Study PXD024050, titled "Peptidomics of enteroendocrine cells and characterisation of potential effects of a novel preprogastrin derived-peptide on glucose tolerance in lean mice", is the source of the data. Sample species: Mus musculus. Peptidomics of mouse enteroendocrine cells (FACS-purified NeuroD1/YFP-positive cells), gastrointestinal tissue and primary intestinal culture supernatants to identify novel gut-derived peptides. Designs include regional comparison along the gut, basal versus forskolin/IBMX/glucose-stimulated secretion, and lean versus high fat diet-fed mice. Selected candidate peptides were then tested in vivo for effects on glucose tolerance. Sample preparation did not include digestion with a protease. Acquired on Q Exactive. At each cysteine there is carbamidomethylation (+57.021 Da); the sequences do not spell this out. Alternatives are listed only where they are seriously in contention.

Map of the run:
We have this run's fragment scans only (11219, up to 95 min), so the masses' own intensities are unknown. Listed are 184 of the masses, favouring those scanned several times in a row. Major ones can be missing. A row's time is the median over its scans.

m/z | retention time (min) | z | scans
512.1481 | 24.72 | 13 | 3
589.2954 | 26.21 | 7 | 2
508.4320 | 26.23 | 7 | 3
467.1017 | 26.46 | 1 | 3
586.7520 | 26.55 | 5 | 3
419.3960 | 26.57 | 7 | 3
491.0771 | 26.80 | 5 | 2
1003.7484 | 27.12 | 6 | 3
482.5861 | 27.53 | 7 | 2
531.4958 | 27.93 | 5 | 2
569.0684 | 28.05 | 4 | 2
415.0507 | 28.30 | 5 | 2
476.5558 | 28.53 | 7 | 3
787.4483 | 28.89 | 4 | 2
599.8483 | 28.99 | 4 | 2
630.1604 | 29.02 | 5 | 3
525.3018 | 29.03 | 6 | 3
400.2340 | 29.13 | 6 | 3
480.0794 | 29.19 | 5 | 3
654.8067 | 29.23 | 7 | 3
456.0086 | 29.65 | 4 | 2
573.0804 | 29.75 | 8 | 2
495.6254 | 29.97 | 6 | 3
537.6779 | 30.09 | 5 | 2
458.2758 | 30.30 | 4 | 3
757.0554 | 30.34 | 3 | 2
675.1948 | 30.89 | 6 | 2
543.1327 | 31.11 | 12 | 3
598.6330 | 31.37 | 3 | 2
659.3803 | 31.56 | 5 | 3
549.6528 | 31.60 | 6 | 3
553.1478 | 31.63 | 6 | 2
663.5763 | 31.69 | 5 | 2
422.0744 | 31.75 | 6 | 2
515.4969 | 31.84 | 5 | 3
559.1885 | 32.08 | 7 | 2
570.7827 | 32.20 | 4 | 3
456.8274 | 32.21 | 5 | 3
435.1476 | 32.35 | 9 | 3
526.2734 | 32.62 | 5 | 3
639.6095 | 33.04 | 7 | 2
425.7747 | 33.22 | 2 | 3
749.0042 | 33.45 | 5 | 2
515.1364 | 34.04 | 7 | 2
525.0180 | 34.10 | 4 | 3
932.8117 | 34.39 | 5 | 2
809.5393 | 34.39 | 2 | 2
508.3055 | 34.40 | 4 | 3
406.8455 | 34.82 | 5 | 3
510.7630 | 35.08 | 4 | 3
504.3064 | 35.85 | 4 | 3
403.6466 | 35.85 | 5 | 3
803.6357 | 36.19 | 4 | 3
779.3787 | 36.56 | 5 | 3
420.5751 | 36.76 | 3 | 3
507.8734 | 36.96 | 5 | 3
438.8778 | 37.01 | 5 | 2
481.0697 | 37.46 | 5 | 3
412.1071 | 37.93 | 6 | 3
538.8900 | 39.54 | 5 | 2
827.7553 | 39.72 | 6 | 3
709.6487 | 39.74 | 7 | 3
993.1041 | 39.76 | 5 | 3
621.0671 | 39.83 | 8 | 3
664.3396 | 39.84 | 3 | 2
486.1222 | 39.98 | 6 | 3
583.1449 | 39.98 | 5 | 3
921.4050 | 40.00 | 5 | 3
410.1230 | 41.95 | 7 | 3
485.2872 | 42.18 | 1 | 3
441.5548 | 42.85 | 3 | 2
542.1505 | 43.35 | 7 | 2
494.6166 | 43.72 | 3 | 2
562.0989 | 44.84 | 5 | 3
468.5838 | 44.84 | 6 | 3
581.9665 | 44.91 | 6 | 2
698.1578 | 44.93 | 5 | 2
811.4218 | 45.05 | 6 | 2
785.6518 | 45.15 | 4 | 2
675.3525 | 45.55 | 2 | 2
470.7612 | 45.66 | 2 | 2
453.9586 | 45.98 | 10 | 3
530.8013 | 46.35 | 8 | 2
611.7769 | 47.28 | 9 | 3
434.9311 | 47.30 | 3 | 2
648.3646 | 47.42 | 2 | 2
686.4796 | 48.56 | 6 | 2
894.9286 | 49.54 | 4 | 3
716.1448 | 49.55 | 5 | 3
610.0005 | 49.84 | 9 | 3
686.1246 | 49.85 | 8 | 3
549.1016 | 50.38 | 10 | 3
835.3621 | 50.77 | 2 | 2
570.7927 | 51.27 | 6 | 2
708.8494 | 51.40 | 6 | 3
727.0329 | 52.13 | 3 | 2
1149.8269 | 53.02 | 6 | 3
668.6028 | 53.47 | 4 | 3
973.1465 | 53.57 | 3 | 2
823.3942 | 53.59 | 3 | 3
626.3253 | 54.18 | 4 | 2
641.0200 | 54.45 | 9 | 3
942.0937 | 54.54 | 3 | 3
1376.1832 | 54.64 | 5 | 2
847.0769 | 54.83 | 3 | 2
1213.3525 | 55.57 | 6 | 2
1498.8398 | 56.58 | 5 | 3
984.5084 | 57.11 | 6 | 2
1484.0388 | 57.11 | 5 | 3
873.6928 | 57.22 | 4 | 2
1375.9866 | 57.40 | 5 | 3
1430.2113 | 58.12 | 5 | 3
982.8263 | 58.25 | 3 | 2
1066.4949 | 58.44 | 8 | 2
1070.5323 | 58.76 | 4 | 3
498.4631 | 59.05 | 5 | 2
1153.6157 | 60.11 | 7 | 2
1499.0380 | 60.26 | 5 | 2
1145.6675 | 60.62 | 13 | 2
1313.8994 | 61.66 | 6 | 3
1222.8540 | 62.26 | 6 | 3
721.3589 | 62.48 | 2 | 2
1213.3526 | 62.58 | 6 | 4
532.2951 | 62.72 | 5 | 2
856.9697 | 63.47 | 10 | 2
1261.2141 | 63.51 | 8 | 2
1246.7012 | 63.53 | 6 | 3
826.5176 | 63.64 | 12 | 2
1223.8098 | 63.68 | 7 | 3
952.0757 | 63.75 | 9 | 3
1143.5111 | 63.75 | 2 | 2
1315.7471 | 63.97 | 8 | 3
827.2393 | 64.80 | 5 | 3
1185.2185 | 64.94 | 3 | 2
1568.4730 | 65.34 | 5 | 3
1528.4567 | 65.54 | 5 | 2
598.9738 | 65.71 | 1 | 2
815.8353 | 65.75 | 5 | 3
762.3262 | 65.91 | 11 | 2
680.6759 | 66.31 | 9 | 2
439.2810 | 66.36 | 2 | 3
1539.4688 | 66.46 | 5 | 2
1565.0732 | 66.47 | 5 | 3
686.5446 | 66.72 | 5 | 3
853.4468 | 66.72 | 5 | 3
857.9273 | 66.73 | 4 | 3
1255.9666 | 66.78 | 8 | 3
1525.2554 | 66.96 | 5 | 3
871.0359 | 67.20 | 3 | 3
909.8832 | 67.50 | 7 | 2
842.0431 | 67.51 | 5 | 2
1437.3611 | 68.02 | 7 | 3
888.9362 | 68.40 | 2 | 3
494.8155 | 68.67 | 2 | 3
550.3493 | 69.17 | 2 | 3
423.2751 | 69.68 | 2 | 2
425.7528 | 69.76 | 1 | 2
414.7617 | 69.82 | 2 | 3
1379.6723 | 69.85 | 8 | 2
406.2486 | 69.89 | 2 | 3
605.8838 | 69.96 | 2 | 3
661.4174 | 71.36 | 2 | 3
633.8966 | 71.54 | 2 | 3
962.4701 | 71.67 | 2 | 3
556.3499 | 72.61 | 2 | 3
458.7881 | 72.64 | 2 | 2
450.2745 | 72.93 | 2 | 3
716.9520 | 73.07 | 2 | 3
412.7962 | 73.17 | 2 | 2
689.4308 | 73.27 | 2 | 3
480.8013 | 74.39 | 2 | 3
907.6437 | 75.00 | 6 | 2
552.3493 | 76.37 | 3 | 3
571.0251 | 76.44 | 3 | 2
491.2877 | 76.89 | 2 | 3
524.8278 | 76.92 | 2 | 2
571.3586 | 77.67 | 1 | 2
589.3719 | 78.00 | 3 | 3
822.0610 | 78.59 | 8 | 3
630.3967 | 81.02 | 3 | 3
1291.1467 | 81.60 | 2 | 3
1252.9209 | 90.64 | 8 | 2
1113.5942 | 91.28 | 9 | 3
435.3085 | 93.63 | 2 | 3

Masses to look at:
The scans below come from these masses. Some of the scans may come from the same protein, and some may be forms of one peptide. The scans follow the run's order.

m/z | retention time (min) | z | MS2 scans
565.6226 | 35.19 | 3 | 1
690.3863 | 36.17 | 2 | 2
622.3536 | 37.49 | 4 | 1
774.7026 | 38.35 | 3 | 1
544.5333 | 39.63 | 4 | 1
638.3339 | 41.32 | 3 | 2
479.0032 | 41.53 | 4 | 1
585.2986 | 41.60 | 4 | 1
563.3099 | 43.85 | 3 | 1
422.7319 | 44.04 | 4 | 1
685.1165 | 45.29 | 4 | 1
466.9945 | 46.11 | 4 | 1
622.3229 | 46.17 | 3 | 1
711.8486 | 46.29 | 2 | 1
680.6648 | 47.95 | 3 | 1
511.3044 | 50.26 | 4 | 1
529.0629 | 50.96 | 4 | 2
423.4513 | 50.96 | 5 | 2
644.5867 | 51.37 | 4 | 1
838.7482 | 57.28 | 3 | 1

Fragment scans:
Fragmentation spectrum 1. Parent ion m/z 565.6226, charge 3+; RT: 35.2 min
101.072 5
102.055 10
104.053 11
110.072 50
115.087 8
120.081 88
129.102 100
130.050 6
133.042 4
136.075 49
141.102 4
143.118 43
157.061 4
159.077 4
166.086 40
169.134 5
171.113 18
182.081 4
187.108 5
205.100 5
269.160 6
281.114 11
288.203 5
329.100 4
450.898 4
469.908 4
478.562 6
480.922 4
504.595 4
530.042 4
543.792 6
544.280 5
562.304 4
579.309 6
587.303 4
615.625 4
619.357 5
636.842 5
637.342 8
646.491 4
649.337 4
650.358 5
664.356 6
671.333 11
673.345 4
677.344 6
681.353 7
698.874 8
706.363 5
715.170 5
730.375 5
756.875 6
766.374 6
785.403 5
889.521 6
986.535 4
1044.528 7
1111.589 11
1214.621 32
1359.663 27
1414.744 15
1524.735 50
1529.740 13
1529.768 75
Best candidate: AVASRKTFSHELSDF
Probability correct: 90%
Protein: Protein disulfide-isomerase A3 (Pdia3, P27773)
Peak identities: 166.086: y1; 281.114: y2; 1524.735: y13; 171.113: b2; 1214.621: b11; 664.356: b12^2; 1414.744: b13; 1529.768: b14; 698.874: b13-18^2; 756.875: b14-17^2; 143.118: a2; 159.077: internal AS; 102.055: immonium E; 110.072: immonium H; 120.081: immonium F

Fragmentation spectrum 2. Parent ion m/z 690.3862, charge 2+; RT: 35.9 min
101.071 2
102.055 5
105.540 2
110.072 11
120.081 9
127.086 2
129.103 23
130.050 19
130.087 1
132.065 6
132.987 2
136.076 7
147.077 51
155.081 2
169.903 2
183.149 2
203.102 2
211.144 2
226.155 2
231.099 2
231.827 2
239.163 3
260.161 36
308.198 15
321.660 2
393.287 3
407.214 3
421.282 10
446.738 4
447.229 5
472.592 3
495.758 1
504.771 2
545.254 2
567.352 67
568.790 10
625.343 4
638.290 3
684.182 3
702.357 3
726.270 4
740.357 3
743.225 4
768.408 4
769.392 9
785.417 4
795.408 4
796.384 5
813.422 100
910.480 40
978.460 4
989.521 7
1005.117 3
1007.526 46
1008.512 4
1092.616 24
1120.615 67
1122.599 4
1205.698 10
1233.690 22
Best candidate: LQREATNPPIIQ
Probability correct: 90%
Protein: Protein disulfide-isomerase A3 (Pdia3, P27773)
Peak identities: 147.077: y1; 260.161: y2; 567.352: y5; 813.422: b7; 407.214: b7^2; 910.480: b8; 1007.526: b9; 1120.615: b10; 1233.690: b11; 130.050: y1-17; 795.408: b7-18; 796.384: b7-17; 446.738: b8-18^2; 447.229: b8-17^2; 989.521: b9-18; 495.758: b9-17^2; 1092.616: a10; 1205.698: a11; 183.149: internal PI-28; 211.144: internal PI; 308.198: internal PPI; 421.282: internal PPII; 101.071: immonium Q; 102.055: immonium E

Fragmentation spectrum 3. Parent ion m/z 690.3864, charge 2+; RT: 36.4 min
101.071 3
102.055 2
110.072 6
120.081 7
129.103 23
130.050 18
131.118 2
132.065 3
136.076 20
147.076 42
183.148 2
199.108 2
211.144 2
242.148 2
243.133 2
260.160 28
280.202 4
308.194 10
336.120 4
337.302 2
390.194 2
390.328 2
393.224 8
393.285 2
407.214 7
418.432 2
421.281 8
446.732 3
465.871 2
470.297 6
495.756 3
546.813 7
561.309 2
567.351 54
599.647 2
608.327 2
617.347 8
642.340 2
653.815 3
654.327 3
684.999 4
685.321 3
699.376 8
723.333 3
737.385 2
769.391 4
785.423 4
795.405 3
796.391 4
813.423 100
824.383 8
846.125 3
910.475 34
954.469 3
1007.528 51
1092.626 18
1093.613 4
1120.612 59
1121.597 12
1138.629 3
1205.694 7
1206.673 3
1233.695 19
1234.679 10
Same precursor as scan 2. Shared peaks include that scan's b7^2, b8, b9, b10, b11, y1, y2 and y5.
Best candidate: LQREATNPPIIQ
Probability correct: 99%
Protein: Protein disulfide-isomerase A3 (Pdia3, P27773)
Peak identities: 147.076: y1; 260.160: y2; 470.297: y4; 567.351: y5; 1138.629: y10; 242.148: b2; 699.376: b6; 813.423: b7; 407.214: b7^2; 910.475: b8; 1007.528: b9; 1120.612: b10; 1233.695: b11; 617.347: b11^2; 130.050: y1-17; 243.133: y2-17; 1121.597: y10-17; 795.405: b7-18; 796.391: b7-17; 446.732: b8-18^2; 495.756: b9-17^2; 785.423: a7; 1205.694: a11; 183.148: internal PI-28; 211.144: internal PI; 308.194: internal PPI; 421.281: internal PPII; 101.071: immonium Q; 102.055: immonium E

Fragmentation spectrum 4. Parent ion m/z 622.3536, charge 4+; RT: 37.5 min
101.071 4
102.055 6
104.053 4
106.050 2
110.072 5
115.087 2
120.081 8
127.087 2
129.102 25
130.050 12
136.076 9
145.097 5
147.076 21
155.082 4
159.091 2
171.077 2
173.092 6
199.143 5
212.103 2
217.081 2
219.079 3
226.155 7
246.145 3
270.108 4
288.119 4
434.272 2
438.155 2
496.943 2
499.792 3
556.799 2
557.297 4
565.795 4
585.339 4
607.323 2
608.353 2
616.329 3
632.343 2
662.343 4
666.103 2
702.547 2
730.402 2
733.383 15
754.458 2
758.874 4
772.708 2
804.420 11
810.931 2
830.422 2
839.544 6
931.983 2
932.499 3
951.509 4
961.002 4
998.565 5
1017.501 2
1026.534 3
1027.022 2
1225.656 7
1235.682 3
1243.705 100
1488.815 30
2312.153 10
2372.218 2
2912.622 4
Best candidate: IRKINELMPKYAPKAASARTDL
Probability correct: 90%
Protein: Mesencephalic astrocyte-derived neurotrophic factor (Manf, Q9CXI5)
Peak identities: 662.343: y6; 733.383: y7; 804.420: y8; 932.499: y9; 632.343: y12^2; 1488.815: y14; 496.943: y14^3; 754.458: b6; 434.272: b7^2; 998.565: b8; 499.792: b8^2; 585.339: b15^3; 557.297: y5-18; 127.087: b2-17^2; 102.055: immonium E; 104.053: immonium M; 136.076: immonium Y

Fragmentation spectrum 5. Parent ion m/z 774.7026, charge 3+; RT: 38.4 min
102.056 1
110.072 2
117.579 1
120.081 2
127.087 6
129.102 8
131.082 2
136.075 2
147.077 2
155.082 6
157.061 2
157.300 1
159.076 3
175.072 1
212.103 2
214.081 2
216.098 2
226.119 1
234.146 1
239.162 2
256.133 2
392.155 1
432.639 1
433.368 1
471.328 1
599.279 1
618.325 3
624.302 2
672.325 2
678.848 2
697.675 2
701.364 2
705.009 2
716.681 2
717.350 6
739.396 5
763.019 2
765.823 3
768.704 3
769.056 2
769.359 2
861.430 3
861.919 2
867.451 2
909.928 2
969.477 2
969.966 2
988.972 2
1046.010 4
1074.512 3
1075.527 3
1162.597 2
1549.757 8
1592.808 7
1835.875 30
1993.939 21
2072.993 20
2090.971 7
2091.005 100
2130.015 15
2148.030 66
Best candidate: SSGPGTNEDLEQRQFNKLGSAS
Probability correct: 90%
Protein: Gastrin (Gast, P48757)
Peak identities: 618.325: y11^2; 739.396: y13^2; 1592.808: y14; 861.430: y15^2; 1835.875: y16; 1993.939: y18; 2091.005: y19; 1046.010: y19^2; 697.675: y19^3; 2148.030: y20; 1074.512: y20^2; 716.681: y20^3; 175.072: b2; 159.076: y2-18; 909.928: y16-17^2; 988.972: y18-17^2; 2072.993: y19-18; 2130.015: y20-18; 157.061: b2-18; 214.081: b3-18; 147.077: a2; 768.704: parent-18^3; 127.087: internal GP-28; 155.082: internal GP; 212.103: internal GPG; 216.098: internal TN; 102.056: immonium E; 120.081: immonium F

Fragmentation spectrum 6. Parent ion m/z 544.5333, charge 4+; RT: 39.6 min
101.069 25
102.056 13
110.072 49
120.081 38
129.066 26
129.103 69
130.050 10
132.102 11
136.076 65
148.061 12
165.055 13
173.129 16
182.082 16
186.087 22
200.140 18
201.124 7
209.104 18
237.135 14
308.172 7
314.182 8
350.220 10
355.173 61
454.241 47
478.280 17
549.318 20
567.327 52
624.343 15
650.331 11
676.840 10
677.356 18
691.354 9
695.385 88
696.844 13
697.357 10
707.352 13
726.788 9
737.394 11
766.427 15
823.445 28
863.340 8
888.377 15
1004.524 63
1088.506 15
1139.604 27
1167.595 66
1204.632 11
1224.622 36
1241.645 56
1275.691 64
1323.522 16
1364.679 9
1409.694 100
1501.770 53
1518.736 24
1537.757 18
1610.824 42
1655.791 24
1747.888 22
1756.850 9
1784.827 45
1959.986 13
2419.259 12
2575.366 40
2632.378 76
Best candidate: AKNFGPKGFGYGQGAGALVHAQ
Probability correct: 99%
Protein: Cysteine and glycine-rich protein 2 (Csrp2, P97314)
Peak identities: 355.173: y3; 454.241: y4; 567.327: y5; 695.385: y7; 766.427: y8; 823.445: y9; 200.140: b2; 314.182: b3; 1004.524: b10; 1167.595: b11; 1224.622: b12; 676.840: b13^2; 1409.694: b14; 1537.757: b16; 129.066: y1-18; 130.050: y1-17; 696.844: b14-17^2; 1139.604: a11; 186.087: internal GQ; 209.104: internal HA; 237.135: internal VH; 308.172: internal VHA; 350.220: internal LVH; 650.331: internal PKGFGY; 110.072: immonium H; 120.081: immonium F; 136.076: immonium Y

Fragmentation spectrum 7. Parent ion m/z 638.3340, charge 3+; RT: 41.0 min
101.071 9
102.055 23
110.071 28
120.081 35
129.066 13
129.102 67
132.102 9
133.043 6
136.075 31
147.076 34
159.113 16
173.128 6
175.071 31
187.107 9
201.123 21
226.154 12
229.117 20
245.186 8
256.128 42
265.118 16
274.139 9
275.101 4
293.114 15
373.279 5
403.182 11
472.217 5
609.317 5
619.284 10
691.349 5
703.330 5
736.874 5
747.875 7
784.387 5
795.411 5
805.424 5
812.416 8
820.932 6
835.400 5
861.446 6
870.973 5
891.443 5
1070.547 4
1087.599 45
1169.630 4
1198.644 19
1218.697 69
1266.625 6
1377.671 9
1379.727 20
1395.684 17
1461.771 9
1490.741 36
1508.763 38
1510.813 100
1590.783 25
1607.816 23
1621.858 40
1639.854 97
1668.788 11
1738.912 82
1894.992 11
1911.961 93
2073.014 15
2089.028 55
Best candidate: SSVEYEPKEKTFDKIL
Probability correct: 90%
Protein: Propionyl-CoA carboxylase alpha chain, mitochondrial (Pcca, Q91ZA3)
Peak identities: 132.102: y1; 245.186: y2; 373.279: y3; 1218.697: y10; 1510.813: y12; 1639.854: y13; 1738.912: y14; 175.071: b2; 274.139: b3; 403.182: b4; 891.443: b15^2; 1621.858: y13-18; 861.446: y14-17^2; 256.128: b3-18; 147.076: a2; 159.113: internal SV-28; 187.107: internal SV; 201.123: internal VE-28; 226.154: internal PK; 229.117: internal VE; 265.118: internal EY-28; 275.101: internal EY-18; 293.114: internal EY; 102.055: immonium E; 120.081: immonium F; 136.075: immonium Y

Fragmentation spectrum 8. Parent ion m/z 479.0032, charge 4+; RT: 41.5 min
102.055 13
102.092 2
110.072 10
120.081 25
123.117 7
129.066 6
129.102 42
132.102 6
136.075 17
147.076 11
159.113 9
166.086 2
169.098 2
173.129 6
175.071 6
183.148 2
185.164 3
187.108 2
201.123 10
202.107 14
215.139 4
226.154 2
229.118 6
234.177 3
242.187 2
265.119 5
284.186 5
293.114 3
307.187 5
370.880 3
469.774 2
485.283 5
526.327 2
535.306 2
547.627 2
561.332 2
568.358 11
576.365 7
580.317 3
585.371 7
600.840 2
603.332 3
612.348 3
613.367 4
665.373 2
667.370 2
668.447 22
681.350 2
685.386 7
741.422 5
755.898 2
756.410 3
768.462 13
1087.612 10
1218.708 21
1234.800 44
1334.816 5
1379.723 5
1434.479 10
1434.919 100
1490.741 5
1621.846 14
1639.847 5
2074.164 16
The same neutral mass as scan 7, in a different charge state and at about the same time. The peaks in common include scan 7's b2, y1, y10 and y13.
Best candidate: SSVEYEPKEKTFDKIL
Probability correct: 90%
Protein: Propionyl-CoA carboxylase alpha chain, mitochondrial (Pcca, Q91ZA3)
Peak identities: 132.102: y1; 561.332: y9^2; 1218.708: y10; 1639.847: y13; 580.317: y14^3; 175.071: b2; 665.373: y11-18^2; 1621.846: y13-18; 147.076: a2; 102.055: immonium E; 120.081: immonium F; 136.075: immonium Y

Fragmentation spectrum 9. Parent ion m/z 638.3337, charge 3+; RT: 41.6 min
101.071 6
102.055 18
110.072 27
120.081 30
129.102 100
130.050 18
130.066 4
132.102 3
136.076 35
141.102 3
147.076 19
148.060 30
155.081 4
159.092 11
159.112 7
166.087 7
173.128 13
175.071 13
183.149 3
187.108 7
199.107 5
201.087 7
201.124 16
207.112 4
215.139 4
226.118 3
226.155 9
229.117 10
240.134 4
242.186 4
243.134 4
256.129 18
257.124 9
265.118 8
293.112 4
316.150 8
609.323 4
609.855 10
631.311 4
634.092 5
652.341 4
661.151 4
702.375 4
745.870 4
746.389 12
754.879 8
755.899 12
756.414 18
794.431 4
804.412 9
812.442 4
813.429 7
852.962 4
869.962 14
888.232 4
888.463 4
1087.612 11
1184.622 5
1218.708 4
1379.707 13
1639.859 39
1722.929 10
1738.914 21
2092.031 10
Same precursor as scan 7. Shared peaks include scan 7's b2, y1, y10, y13 and y14.
Best candidate: SSVEYEPKEKTFDKIL
Probability correct: 90%
Protein: Propionyl-CoA carboxylase alpha chain, mitochondrial (Pcca, Q91ZA3)
Peak identities: 132.102: y1; 1218.708: y10; 609.855: y10^2; 755.899: y12^2; 1639.859: y13; 1738.914: y14; 869.962: y14^2; 609.323: y15^3; 175.071: b2; 256.129: b3-18; 631.311: b11-17^2; 147.076: a2; 316.150: internal SVE; 102.055: immonium E; 120.081: immonium F; 136.076: immonium Y

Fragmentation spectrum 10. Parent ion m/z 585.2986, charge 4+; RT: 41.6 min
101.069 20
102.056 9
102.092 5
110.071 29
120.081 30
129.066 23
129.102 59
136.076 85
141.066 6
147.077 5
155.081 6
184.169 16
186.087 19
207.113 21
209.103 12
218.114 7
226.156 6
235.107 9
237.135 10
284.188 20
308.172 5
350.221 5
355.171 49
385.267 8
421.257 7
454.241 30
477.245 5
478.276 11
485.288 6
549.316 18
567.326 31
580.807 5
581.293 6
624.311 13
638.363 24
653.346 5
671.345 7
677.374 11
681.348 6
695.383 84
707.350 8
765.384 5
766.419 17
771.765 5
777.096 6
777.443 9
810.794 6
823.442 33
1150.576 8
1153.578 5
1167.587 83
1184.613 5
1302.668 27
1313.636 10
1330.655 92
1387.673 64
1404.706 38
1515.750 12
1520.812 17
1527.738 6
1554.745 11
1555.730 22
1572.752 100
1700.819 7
Against scan 6, the neutral mass is about 163.06 Da heavier. Recurring here: that scan's y3, y4, y5, y7, y8 and y9. Moved by the same mass: scan 6's b3 to 477.245 (b4 here), b10 to 1167.587 (b11 here), b11 to 1330.655 (b12 here), b12 to 1387.673 (b13 here), b14 to 1572.752 (b15 here).
Best candidate: YAKNFGPKGFGYGQGAGALVHAQ
Probability correct: 99%
Protein: Cysteine and glycine-rich protein 2 (Csrp2, P97314)
Peak identities: 147.077: y1; 218.114: y2; 355.171: y3; 454.241: y4; 567.326: y5; 638.363: y6; 695.383: y7; 766.419: y8; 823.442: y9; 235.107: b2; 477.245: b4; 624.311: b5; 1167.587: b11; 1330.655: b12; 1387.673: b13; 1515.750: b14; 1572.752: b15; 1700.819: b17; 129.066: y1-18; 1150.576: b11-17; 1313.636: b12-17; 1554.745: b15-18; 1555.730: b15-17; 207.113: a2; 1302.668: a12; 155.081: internal GP; 186.087: internal GQ; 209.103: internal HA; 226.156: internal PK; 237.135: internal VH; 308.172: internal VHA; 350.221: internal LVH; 421.257: internal ALVH; 110.071: immonium H; 120.081: immonium F; 136.076: immonium Y

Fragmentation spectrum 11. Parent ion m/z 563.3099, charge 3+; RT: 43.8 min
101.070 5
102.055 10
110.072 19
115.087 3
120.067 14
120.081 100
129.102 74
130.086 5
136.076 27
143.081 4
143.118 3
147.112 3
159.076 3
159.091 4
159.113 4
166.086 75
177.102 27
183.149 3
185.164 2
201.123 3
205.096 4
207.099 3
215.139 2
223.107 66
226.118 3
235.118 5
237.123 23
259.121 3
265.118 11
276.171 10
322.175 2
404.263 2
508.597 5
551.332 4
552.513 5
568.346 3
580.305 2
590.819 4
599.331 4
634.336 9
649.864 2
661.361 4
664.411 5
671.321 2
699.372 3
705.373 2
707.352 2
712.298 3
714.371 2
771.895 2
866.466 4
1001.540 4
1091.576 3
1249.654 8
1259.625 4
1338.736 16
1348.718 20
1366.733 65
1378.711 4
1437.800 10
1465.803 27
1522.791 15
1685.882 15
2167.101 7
Best candidate: FKKFISDKDASVVGF
Probability correct: 90%
Protein: Protein disulfide-isomerase A3 (Pdia3, P27773)
Peak identities: 166.086: y1; 223.107: y2; 322.175: y3; 276.171: b2; 404.263: b3; 551.332: b4; 664.411: b5; 866.466: b7; 590.819: b10^2; 634.336: b11^2; 1366.733: b12; 1465.803: b13; 205.096: y2-18; 1091.576: b9-18; 1249.654: b11-18; 1348.718: b12-18; 1338.736: a12; 1437.800: a13; 159.076: internal AS; 201.123: internal IS; 120.081: immonium F

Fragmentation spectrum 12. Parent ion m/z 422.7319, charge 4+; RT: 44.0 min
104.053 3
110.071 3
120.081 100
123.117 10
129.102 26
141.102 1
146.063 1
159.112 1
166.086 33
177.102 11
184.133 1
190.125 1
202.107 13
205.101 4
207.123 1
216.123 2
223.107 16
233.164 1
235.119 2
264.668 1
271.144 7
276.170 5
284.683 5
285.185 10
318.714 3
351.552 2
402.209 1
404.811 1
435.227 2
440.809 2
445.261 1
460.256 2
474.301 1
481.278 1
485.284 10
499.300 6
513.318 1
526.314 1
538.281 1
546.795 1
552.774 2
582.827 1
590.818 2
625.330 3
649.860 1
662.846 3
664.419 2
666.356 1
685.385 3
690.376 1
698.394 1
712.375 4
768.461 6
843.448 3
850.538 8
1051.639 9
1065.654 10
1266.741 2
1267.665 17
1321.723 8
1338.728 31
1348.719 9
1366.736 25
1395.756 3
Same neutral mass as scan 11, in a different charge state and at about the same time. Recurring here: that scan's b2, b5, b10^2, b12, y1 and y2.
Best candidate: FKKFISDKDASVVGF
Probability correct: 99%
Protein: Protein disulfide-isomerase A3 (Pdia3, P27773)
Peak identities: 166.086: y1; 223.107: y2; 276.170: b2; 664.419: b5; 590.818: b10^2; 1267.665: b11; 1366.736: b12; 625.330: b11-18^2; 1348.719: b12-18; 120.081: immonium F

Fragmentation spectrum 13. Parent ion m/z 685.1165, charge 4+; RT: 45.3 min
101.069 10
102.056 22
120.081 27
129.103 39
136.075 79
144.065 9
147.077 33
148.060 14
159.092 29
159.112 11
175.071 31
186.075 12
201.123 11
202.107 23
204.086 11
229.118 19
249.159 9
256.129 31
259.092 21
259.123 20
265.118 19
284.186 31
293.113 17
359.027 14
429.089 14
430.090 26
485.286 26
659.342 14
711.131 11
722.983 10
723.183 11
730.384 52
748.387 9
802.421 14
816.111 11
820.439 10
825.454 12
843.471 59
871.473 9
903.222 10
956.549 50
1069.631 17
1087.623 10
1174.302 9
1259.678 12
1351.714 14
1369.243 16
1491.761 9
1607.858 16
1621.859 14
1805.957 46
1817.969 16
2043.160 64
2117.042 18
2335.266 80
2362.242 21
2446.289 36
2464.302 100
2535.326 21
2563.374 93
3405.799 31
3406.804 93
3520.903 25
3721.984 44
Compared with scan 8, this peptide measures about 824.45 Da heavier. The peaks in common include that scan's b2. Moved by the same mass: scan 8's y1 to 956.549 (y9 here), y10 to 2043.160 (y18 here), y13 to 2464.302 (y21 here).
Best candidate: SSVEYEPKEKTFDKILIANRGEIA
Probability correct: 90%
Protein: Propionyl-CoA carboxylase alpha chain, mitochondrial (Pcca, Q91ZA3)
Peak identities: 659.342: y6; 730.384: y7; 843.471: y8; 956.549: y9; 1069.631: y10; 2043.160: y18; 2335.266: y20; 2464.302: y21; 2563.374: y22; 175.071: b2; 2535.326: b22; 825.454: y8-18; 2446.289: y21-18; 256.129: b3-18; 147.077: a2; 201.123: internal VE-28; 229.118: internal VE; 265.118: internal EY-28; 293.113: internal EY; 102.056: immonium E; 120.081: immonium F; 136.075: immonium Y

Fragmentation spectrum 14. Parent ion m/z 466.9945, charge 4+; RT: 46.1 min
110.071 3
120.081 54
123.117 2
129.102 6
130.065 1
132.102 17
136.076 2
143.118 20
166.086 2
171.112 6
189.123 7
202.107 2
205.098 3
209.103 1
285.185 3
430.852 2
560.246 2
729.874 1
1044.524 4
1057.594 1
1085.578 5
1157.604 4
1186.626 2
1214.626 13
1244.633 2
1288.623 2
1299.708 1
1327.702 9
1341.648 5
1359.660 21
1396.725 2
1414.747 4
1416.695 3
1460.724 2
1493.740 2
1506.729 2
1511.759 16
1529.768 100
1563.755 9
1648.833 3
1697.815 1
Relative to scan 1, the neutral mass is about 170.10 Da heavier. The peaks in common include scan 1's b2, b11, b13 and b14.
Best candidate: AVASRKTFSHELSDFGL
Probability correct: 99%
Protein: Protein disulfide-isomerase A3 (Pdia3, P27773)
Peak identities: 132.102: y1; 189.123: y2; 171.112: b2; 1085.578: b10; 1214.626: b11; 1327.702: b12; 1414.747: b13; 1529.768: b14; 1396.725: b13-18; 1511.759: b14-18; 143.118: a2; 1057.594: a10; 1186.626: a11; 1299.708: a12; 205.098: internal FG; 110.071: immonium H; 120.081: immonium F

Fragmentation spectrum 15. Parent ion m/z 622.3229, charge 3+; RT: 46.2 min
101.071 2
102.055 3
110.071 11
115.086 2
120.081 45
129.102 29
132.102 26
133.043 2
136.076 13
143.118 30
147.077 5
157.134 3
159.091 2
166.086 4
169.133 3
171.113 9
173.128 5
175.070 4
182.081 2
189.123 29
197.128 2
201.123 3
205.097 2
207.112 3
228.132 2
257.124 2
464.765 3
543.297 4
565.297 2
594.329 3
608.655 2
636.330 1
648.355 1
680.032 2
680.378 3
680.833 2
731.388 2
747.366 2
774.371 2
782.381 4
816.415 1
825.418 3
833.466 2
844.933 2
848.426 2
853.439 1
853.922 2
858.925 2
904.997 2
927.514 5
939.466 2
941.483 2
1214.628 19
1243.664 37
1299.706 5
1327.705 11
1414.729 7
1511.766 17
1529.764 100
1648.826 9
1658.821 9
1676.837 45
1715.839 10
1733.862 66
The same neutral mass as scan 14, at another charge and at about the same time. Recurring here: that scan's b2, b11, b12, b14, y1 and y2.
Best candidate: AVASRKTFSHELSDFGL
Probability correct: 99%
Protein: Protein disulfide-isomerase A3 (Pdia3, P27773)
Peak identities: 132.102: y1; 189.123: y2; 171.113: b2; 543.297: b10^2; 1214.628: b11; 1327.705: b12; 1529.764: b14; 1676.837: b15; 1733.862: b16; 1511.766: b14-18; 1658.821: b15-18; 1715.839: b16-18; 858.925: b16-17^2; 143.118: a2; 173.128: internal LS-28; 201.123: internal LS; 205.097: internal FG; 102.055: immonium E; 110.071: immonium H; 120.081: immonium F

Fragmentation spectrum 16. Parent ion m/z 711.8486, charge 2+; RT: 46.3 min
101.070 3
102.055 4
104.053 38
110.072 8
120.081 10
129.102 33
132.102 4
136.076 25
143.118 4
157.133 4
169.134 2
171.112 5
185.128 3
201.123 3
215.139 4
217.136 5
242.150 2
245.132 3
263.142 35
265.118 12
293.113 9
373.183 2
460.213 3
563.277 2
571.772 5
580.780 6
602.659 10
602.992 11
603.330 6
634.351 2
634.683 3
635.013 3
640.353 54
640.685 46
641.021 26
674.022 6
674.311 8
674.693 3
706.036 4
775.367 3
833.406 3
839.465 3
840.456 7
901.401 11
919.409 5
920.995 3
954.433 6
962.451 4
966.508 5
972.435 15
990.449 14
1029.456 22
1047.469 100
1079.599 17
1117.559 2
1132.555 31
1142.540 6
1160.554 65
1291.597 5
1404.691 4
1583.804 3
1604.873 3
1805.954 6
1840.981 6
Best candidate: ESRVSDTGSAGLML
Probability correct: 99%
Protein: Protein disulfide-isomerase A3 (Pdia3, P27773)
Peak identities: 132.102: y1; 263.142: y2; 373.183: b3; 674.311: b6; 919.409: b9; 460.213: b9^2; 990.449: b10; 1047.469: b11; 1160.554: b12; 580.780: b12^2; 1291.597: b13; 245.132: y2-18; 901.401: b9-18; 972.435: b10-18; 1029.456: b11-18; 1142.540: b12-18; 571.772: b12-18^2; 102.055: a1; 962.451: a10; 1132.555: a12; 143.118: internal GL-28; 171.112: internal GL; 242.150: internal AGL; 104.053: immonium M

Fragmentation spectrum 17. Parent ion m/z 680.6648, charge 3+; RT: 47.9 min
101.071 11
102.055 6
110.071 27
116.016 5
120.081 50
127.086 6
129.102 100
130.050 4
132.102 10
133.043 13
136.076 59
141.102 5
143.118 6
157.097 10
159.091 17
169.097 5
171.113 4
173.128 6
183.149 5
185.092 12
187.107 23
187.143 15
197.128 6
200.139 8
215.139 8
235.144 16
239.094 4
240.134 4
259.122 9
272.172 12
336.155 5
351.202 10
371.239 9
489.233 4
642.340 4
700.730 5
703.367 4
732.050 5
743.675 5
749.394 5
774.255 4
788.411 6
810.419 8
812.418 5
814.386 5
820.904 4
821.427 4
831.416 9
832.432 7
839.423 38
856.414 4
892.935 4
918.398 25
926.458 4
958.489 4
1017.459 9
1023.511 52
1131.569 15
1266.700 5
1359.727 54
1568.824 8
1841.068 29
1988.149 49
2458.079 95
Best candidate: AKMDATANDVPSPYEVKGF
Probability correct: 90%
Protein: Protein disulfide-isomerase A3 (Pdia3, P27773)
Peak identities: 351.202: y3; 839.423: y7; 926.458: y8; 1023.511: y9; 200.139: b2; 259.122: b5^2; 918.398: b9; 1017.459: b10; 821.427: y7-18; 489.233: internal PYEV; 102.055: immonium E; 120.081: immonium F; 136.076: immonium Y

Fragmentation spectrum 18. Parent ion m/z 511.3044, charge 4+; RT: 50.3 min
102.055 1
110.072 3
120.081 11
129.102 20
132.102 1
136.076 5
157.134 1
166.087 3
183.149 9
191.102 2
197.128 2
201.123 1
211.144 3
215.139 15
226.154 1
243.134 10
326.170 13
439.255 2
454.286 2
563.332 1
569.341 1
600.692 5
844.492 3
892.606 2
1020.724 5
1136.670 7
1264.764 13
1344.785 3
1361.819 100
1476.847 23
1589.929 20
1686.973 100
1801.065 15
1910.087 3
Best candidate: IELPIDPKLNKRRGFVF
Probability correct: 99%
Protein: Heterogeneous nuclear ribonucleoprotein A/B (Hnrnpab, Q99020)
Peak identities: 166.087: y1; 1136.670: y9; 1264.764: y10; 1361.819: y11; 1476.847: y12; 1589.929: y13; 1686.973: y14; 600.692: y15^3; 243.134: b2; 1344.785: y11-17; 215.139: a2; 183.149: internal LP-28; 211.144: internal LP; 226.154: internal PK; 326.170: internal PID; 439.255: internal LPID; 102.055: immonium E; 120.081: immonium F

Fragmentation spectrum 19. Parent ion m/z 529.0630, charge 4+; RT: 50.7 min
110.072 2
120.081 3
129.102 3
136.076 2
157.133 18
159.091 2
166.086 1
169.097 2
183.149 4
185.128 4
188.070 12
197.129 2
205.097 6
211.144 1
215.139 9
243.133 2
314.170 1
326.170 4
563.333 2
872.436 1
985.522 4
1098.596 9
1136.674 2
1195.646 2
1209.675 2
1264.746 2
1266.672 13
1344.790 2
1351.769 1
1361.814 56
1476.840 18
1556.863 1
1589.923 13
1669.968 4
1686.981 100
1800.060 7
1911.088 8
Compared with scan 18, this peptide measures about 71.03 Da heavier. Recurring here: scan 18's y1, y9, y11, y12, y13 and y14. Shifted by that mass: that scan's b2 to 314.170 (b3 here).
Best candidate: AIELPIDPKLNKRRGFVF
Probability correct: 99%
Protein: Heterogeneous nuclear ribonucleoprotein A/B (Hnrnpab, Q99020)
Peak identities: 166.086: y1; 1136.674: y9; 1361.814: y11; 1476.840: y12; 1589.923: y13; 1686.981: y14; 1800.060: y15; 185.128: b2; 314.170: b3; 1344.790: y11-17; 1911.088: y16-18; 157.133: a2; 183.149: internal LP-28; 205.097: internal GF; 211.144: internal LP; 215.139: internal IE-28; 243.133: internal IE; 326.170: internal PID; 120.081: immonium F

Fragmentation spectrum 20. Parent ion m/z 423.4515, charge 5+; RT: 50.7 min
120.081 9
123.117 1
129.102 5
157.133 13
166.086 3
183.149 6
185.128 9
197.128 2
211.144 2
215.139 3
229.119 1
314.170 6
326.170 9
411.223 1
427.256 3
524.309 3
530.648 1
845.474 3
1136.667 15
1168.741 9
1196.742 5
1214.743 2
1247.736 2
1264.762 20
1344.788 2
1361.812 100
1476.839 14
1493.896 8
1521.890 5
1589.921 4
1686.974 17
The same neutral mass as scan 19, in a different charge state and at about the same time. Shared peaks include scan 19's b2, b3, y1, y9, y11, y12, y13 and y14.
Best candidate: AIELPIDPKLNKRRGFVF
Probability correct: 99%
Protein: Heterogeneous nuclear ribonucleoprotein A/B (Hnrnpab, Q99020)
Peak identities: 166.086: y1; 1136.667: y9; 1264.762: y10; 1361.812: y11; 1476.839: y12; 1589.921: y13; 530.648: y13^3; 1686.974: y14; 185.128: b2; 314.170: b3; 427.256: b4; 524.309: b5; 1247.736: y10-17; 1344.788: y11-17; 157.133: a2; 183.149: internal LP-28; 211.144: internal LP; 229.119: internal ID; 326.170: internal PID; 120.081: immonium F

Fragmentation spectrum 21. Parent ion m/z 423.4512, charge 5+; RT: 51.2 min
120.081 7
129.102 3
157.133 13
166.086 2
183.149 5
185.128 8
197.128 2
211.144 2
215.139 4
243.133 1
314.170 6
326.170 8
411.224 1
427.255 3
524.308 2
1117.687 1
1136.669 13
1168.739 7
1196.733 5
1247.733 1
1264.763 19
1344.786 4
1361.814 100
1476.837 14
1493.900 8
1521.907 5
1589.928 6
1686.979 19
The same precursor as scan 20. Shared peaks include scan 20's b5, y1, y9, y10, y11, y12, y13 and y14.
Best candidate: AIELPIDPKLNKRRGFVF
Probability correct: 99%
Protein: Heterogeneous nuclear ribonucleoprotein A/B (Hnrnpab, Q99020)
Peak identities: 166.086: y1; 1136.669: y9; 1264.763: y10; 1361.814: y11; 1476.837: y12; 1589.928: y13; 1686.979: y14; 185.128: b2; 314.170: b3; 427.255: b4; 524.308: b5; 1247.733: y10-17; 1344.786: y11-17; 157.133: a2; 183.149: internal LP-28; 211.144: internal LP; 215.139: internal IE-28; 243.133: internal IE; 326.170: internal PID; 120.081: immonium F

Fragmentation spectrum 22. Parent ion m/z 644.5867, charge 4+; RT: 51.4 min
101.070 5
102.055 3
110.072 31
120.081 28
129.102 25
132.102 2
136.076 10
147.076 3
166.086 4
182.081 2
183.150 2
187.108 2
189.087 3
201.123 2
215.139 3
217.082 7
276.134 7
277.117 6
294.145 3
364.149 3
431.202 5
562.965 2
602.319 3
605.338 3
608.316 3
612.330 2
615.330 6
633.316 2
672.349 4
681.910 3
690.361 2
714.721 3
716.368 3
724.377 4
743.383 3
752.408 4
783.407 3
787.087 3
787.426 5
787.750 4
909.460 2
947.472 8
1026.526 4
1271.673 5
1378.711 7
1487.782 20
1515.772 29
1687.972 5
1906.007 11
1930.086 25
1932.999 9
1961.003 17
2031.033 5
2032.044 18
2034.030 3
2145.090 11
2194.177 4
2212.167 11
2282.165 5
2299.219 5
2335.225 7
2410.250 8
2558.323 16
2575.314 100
Best candidate: TDFAKYSRPAQLHIGFQALHQF
Probability correct: 99%
Protein: Ubiquitin-like modifier-activating enzyme 1 (Uba1, Q02053)
Peak identities: 166.086: y1; 294.145: y2; 431.202: y3; 615.330: y5; 743.383: y6; 947.472: y8; 2212.167: y19; 787.087: y20^3; 217.082: b2; 364.149: b3; 633.316: b11^2; 1378.711: b12; 1515.772: b13; 1961.003: b17; 2032.044: b18; 2282.165: b20; 2410.250: b21; 276.134: y2-18; 277.117: y2-17; 2194.177: y19-18; 189.087: a2; 1487.782: a13; 1932.999: a17; 2575.314: parent; 101.070: immonium Q; 110.072: immonium H; 120.081: immonium F; 136.076: immonium Y; 787.426: y20^3 iso1

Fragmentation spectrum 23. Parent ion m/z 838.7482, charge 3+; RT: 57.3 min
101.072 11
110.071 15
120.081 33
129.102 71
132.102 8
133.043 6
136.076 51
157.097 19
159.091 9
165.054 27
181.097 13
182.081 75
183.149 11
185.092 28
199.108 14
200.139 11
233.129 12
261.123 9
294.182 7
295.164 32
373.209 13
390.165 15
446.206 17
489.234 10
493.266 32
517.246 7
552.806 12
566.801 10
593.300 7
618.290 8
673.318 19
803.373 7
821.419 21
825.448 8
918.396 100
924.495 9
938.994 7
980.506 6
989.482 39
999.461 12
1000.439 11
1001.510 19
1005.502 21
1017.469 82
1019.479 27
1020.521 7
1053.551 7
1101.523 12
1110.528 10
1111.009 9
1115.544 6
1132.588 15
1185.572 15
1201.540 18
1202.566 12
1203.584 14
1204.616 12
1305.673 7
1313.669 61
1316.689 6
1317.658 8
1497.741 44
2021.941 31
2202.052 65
Against scan 17, this peptide measures about 474.25 Da heavier. Recurring here: scan 17's b2, b9 and b10. Shifted by that mass: that scan's y3 to 825.448 (y7 here), y7 to 1313.669 (y11 here), y9 to 1497.741 (y13 here).
Best candidate: AKMDATANDVPSPYEVKGFPTIY
Probability correct: 99%
Protein: Protein disulfide-isomerase A3 (Pdia3, P27773)
Peak identities: 182.081: y1; 295.164: y2; 493.266: y4; 825.448: y7; 1053.551: y9; 1313.669: y11; 1497.741: y13; 200.139: b2; 446.206: b4; 517.246: b5; 618.290: b6; 803.373: b8; 918.396: b9; 1017.469: b10; 1201.540: b12; 2021.941: b19; 1110.528: b21^2; 999.461: b10-18; 1000.439: b10-17; 2202.052: b21-18; 1101.523: b21-18^2; 157.097: internal PS-28; 181.097: internal PT-18; 185.092: internal PS; 199.108: internal PT; 233.129: internal PY-28; 261.123: internal PY; 390.165: internal PYE; 489.234: internal PYEV; 673.318: internal PSPYEV; 120.081: immonium F; 136.076: immonium Y

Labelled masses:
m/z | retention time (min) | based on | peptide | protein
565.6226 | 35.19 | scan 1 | AVASRKTFSHELSDF | Pdia3
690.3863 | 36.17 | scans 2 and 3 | LQREATNPPIIQ | Pdia3
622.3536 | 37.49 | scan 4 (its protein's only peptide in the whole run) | IRKINELMPKYAPKAASARTDL | Manf (rests on one peptide)
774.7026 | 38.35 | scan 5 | SSGPGTNEDLEQRQFNKLGSAS | Gast
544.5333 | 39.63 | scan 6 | AKNFGPKGFGYGQGAGALVHAQ | Csrp2
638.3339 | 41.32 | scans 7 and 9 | SSVEYEPKEKTFDKIL | Pcca
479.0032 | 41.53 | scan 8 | SSVEYEPKEKTFDKIL | Pcca
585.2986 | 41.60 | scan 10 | YAKNFGPKGFGYGQGAGALVHAQ | Csrp2
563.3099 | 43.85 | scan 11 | FKKFISDKDASVVGF | Pdia3
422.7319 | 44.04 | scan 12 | FKKFISDKDASVVGF | Pdia3
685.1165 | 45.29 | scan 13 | SSVEYEPKEKTFDKILIANRGEIA | Pcca
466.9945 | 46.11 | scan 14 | AVASRKTFSHELSDFGL | Pdia3
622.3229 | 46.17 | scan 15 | AVASRKTFSHELSDFGL | Pdia3
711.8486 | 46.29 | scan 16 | ESRVSDTGSAGLML | Pdia3
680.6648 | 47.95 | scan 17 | AKMDATANDVPSPYEVKGF | Pdia3
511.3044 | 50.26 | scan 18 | IELPIDPKLNKRRGFVF | Hnrnpab
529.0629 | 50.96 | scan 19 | AIELPIDPKLNKRRGFVF | Hnrnpab
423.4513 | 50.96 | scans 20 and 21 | AIELPIDPKLNKRRGFVF | Hnrnpab
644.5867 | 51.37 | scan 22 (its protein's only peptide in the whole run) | TDFAKYSRPAQLHIGFQALHQF | Uba1 (rests on one peptide)
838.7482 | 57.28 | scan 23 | AKMDATANDVPSPYEVKGFPTIY | Pdia3

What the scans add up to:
- Scans 1, 2, 3, 11, 12, 14, 15, 16, 17 and 23: 7 peptides of Protein disulfide-isomerase A3 (Pdia3, P27773). These scans cover residues 36-49, 145-159, 300-316, 432-454 and 480-491 of its 505 residues.
- Scans 6 and 10: 2 peptides of Cysteine and glycine-rich protein 2 (Csrp2, P97314). These scans cover residues 171-193 of its 193 residues.
- Scans 7, 8, 9 and 13: 2 peptides of Propionyl-CoA carboxylase alpha chain, mitochondrial (Pcca, Q91ZA3). These scans cover residues 48-71 of its 724 residues.
- Scans 18, 19, 20 and 21: 2 peptides of Heterogeneous nuclear ribonucleoprotein A/B (Hnrnpab, Q99020). These scans cover residues 187-204 of its 285 residues.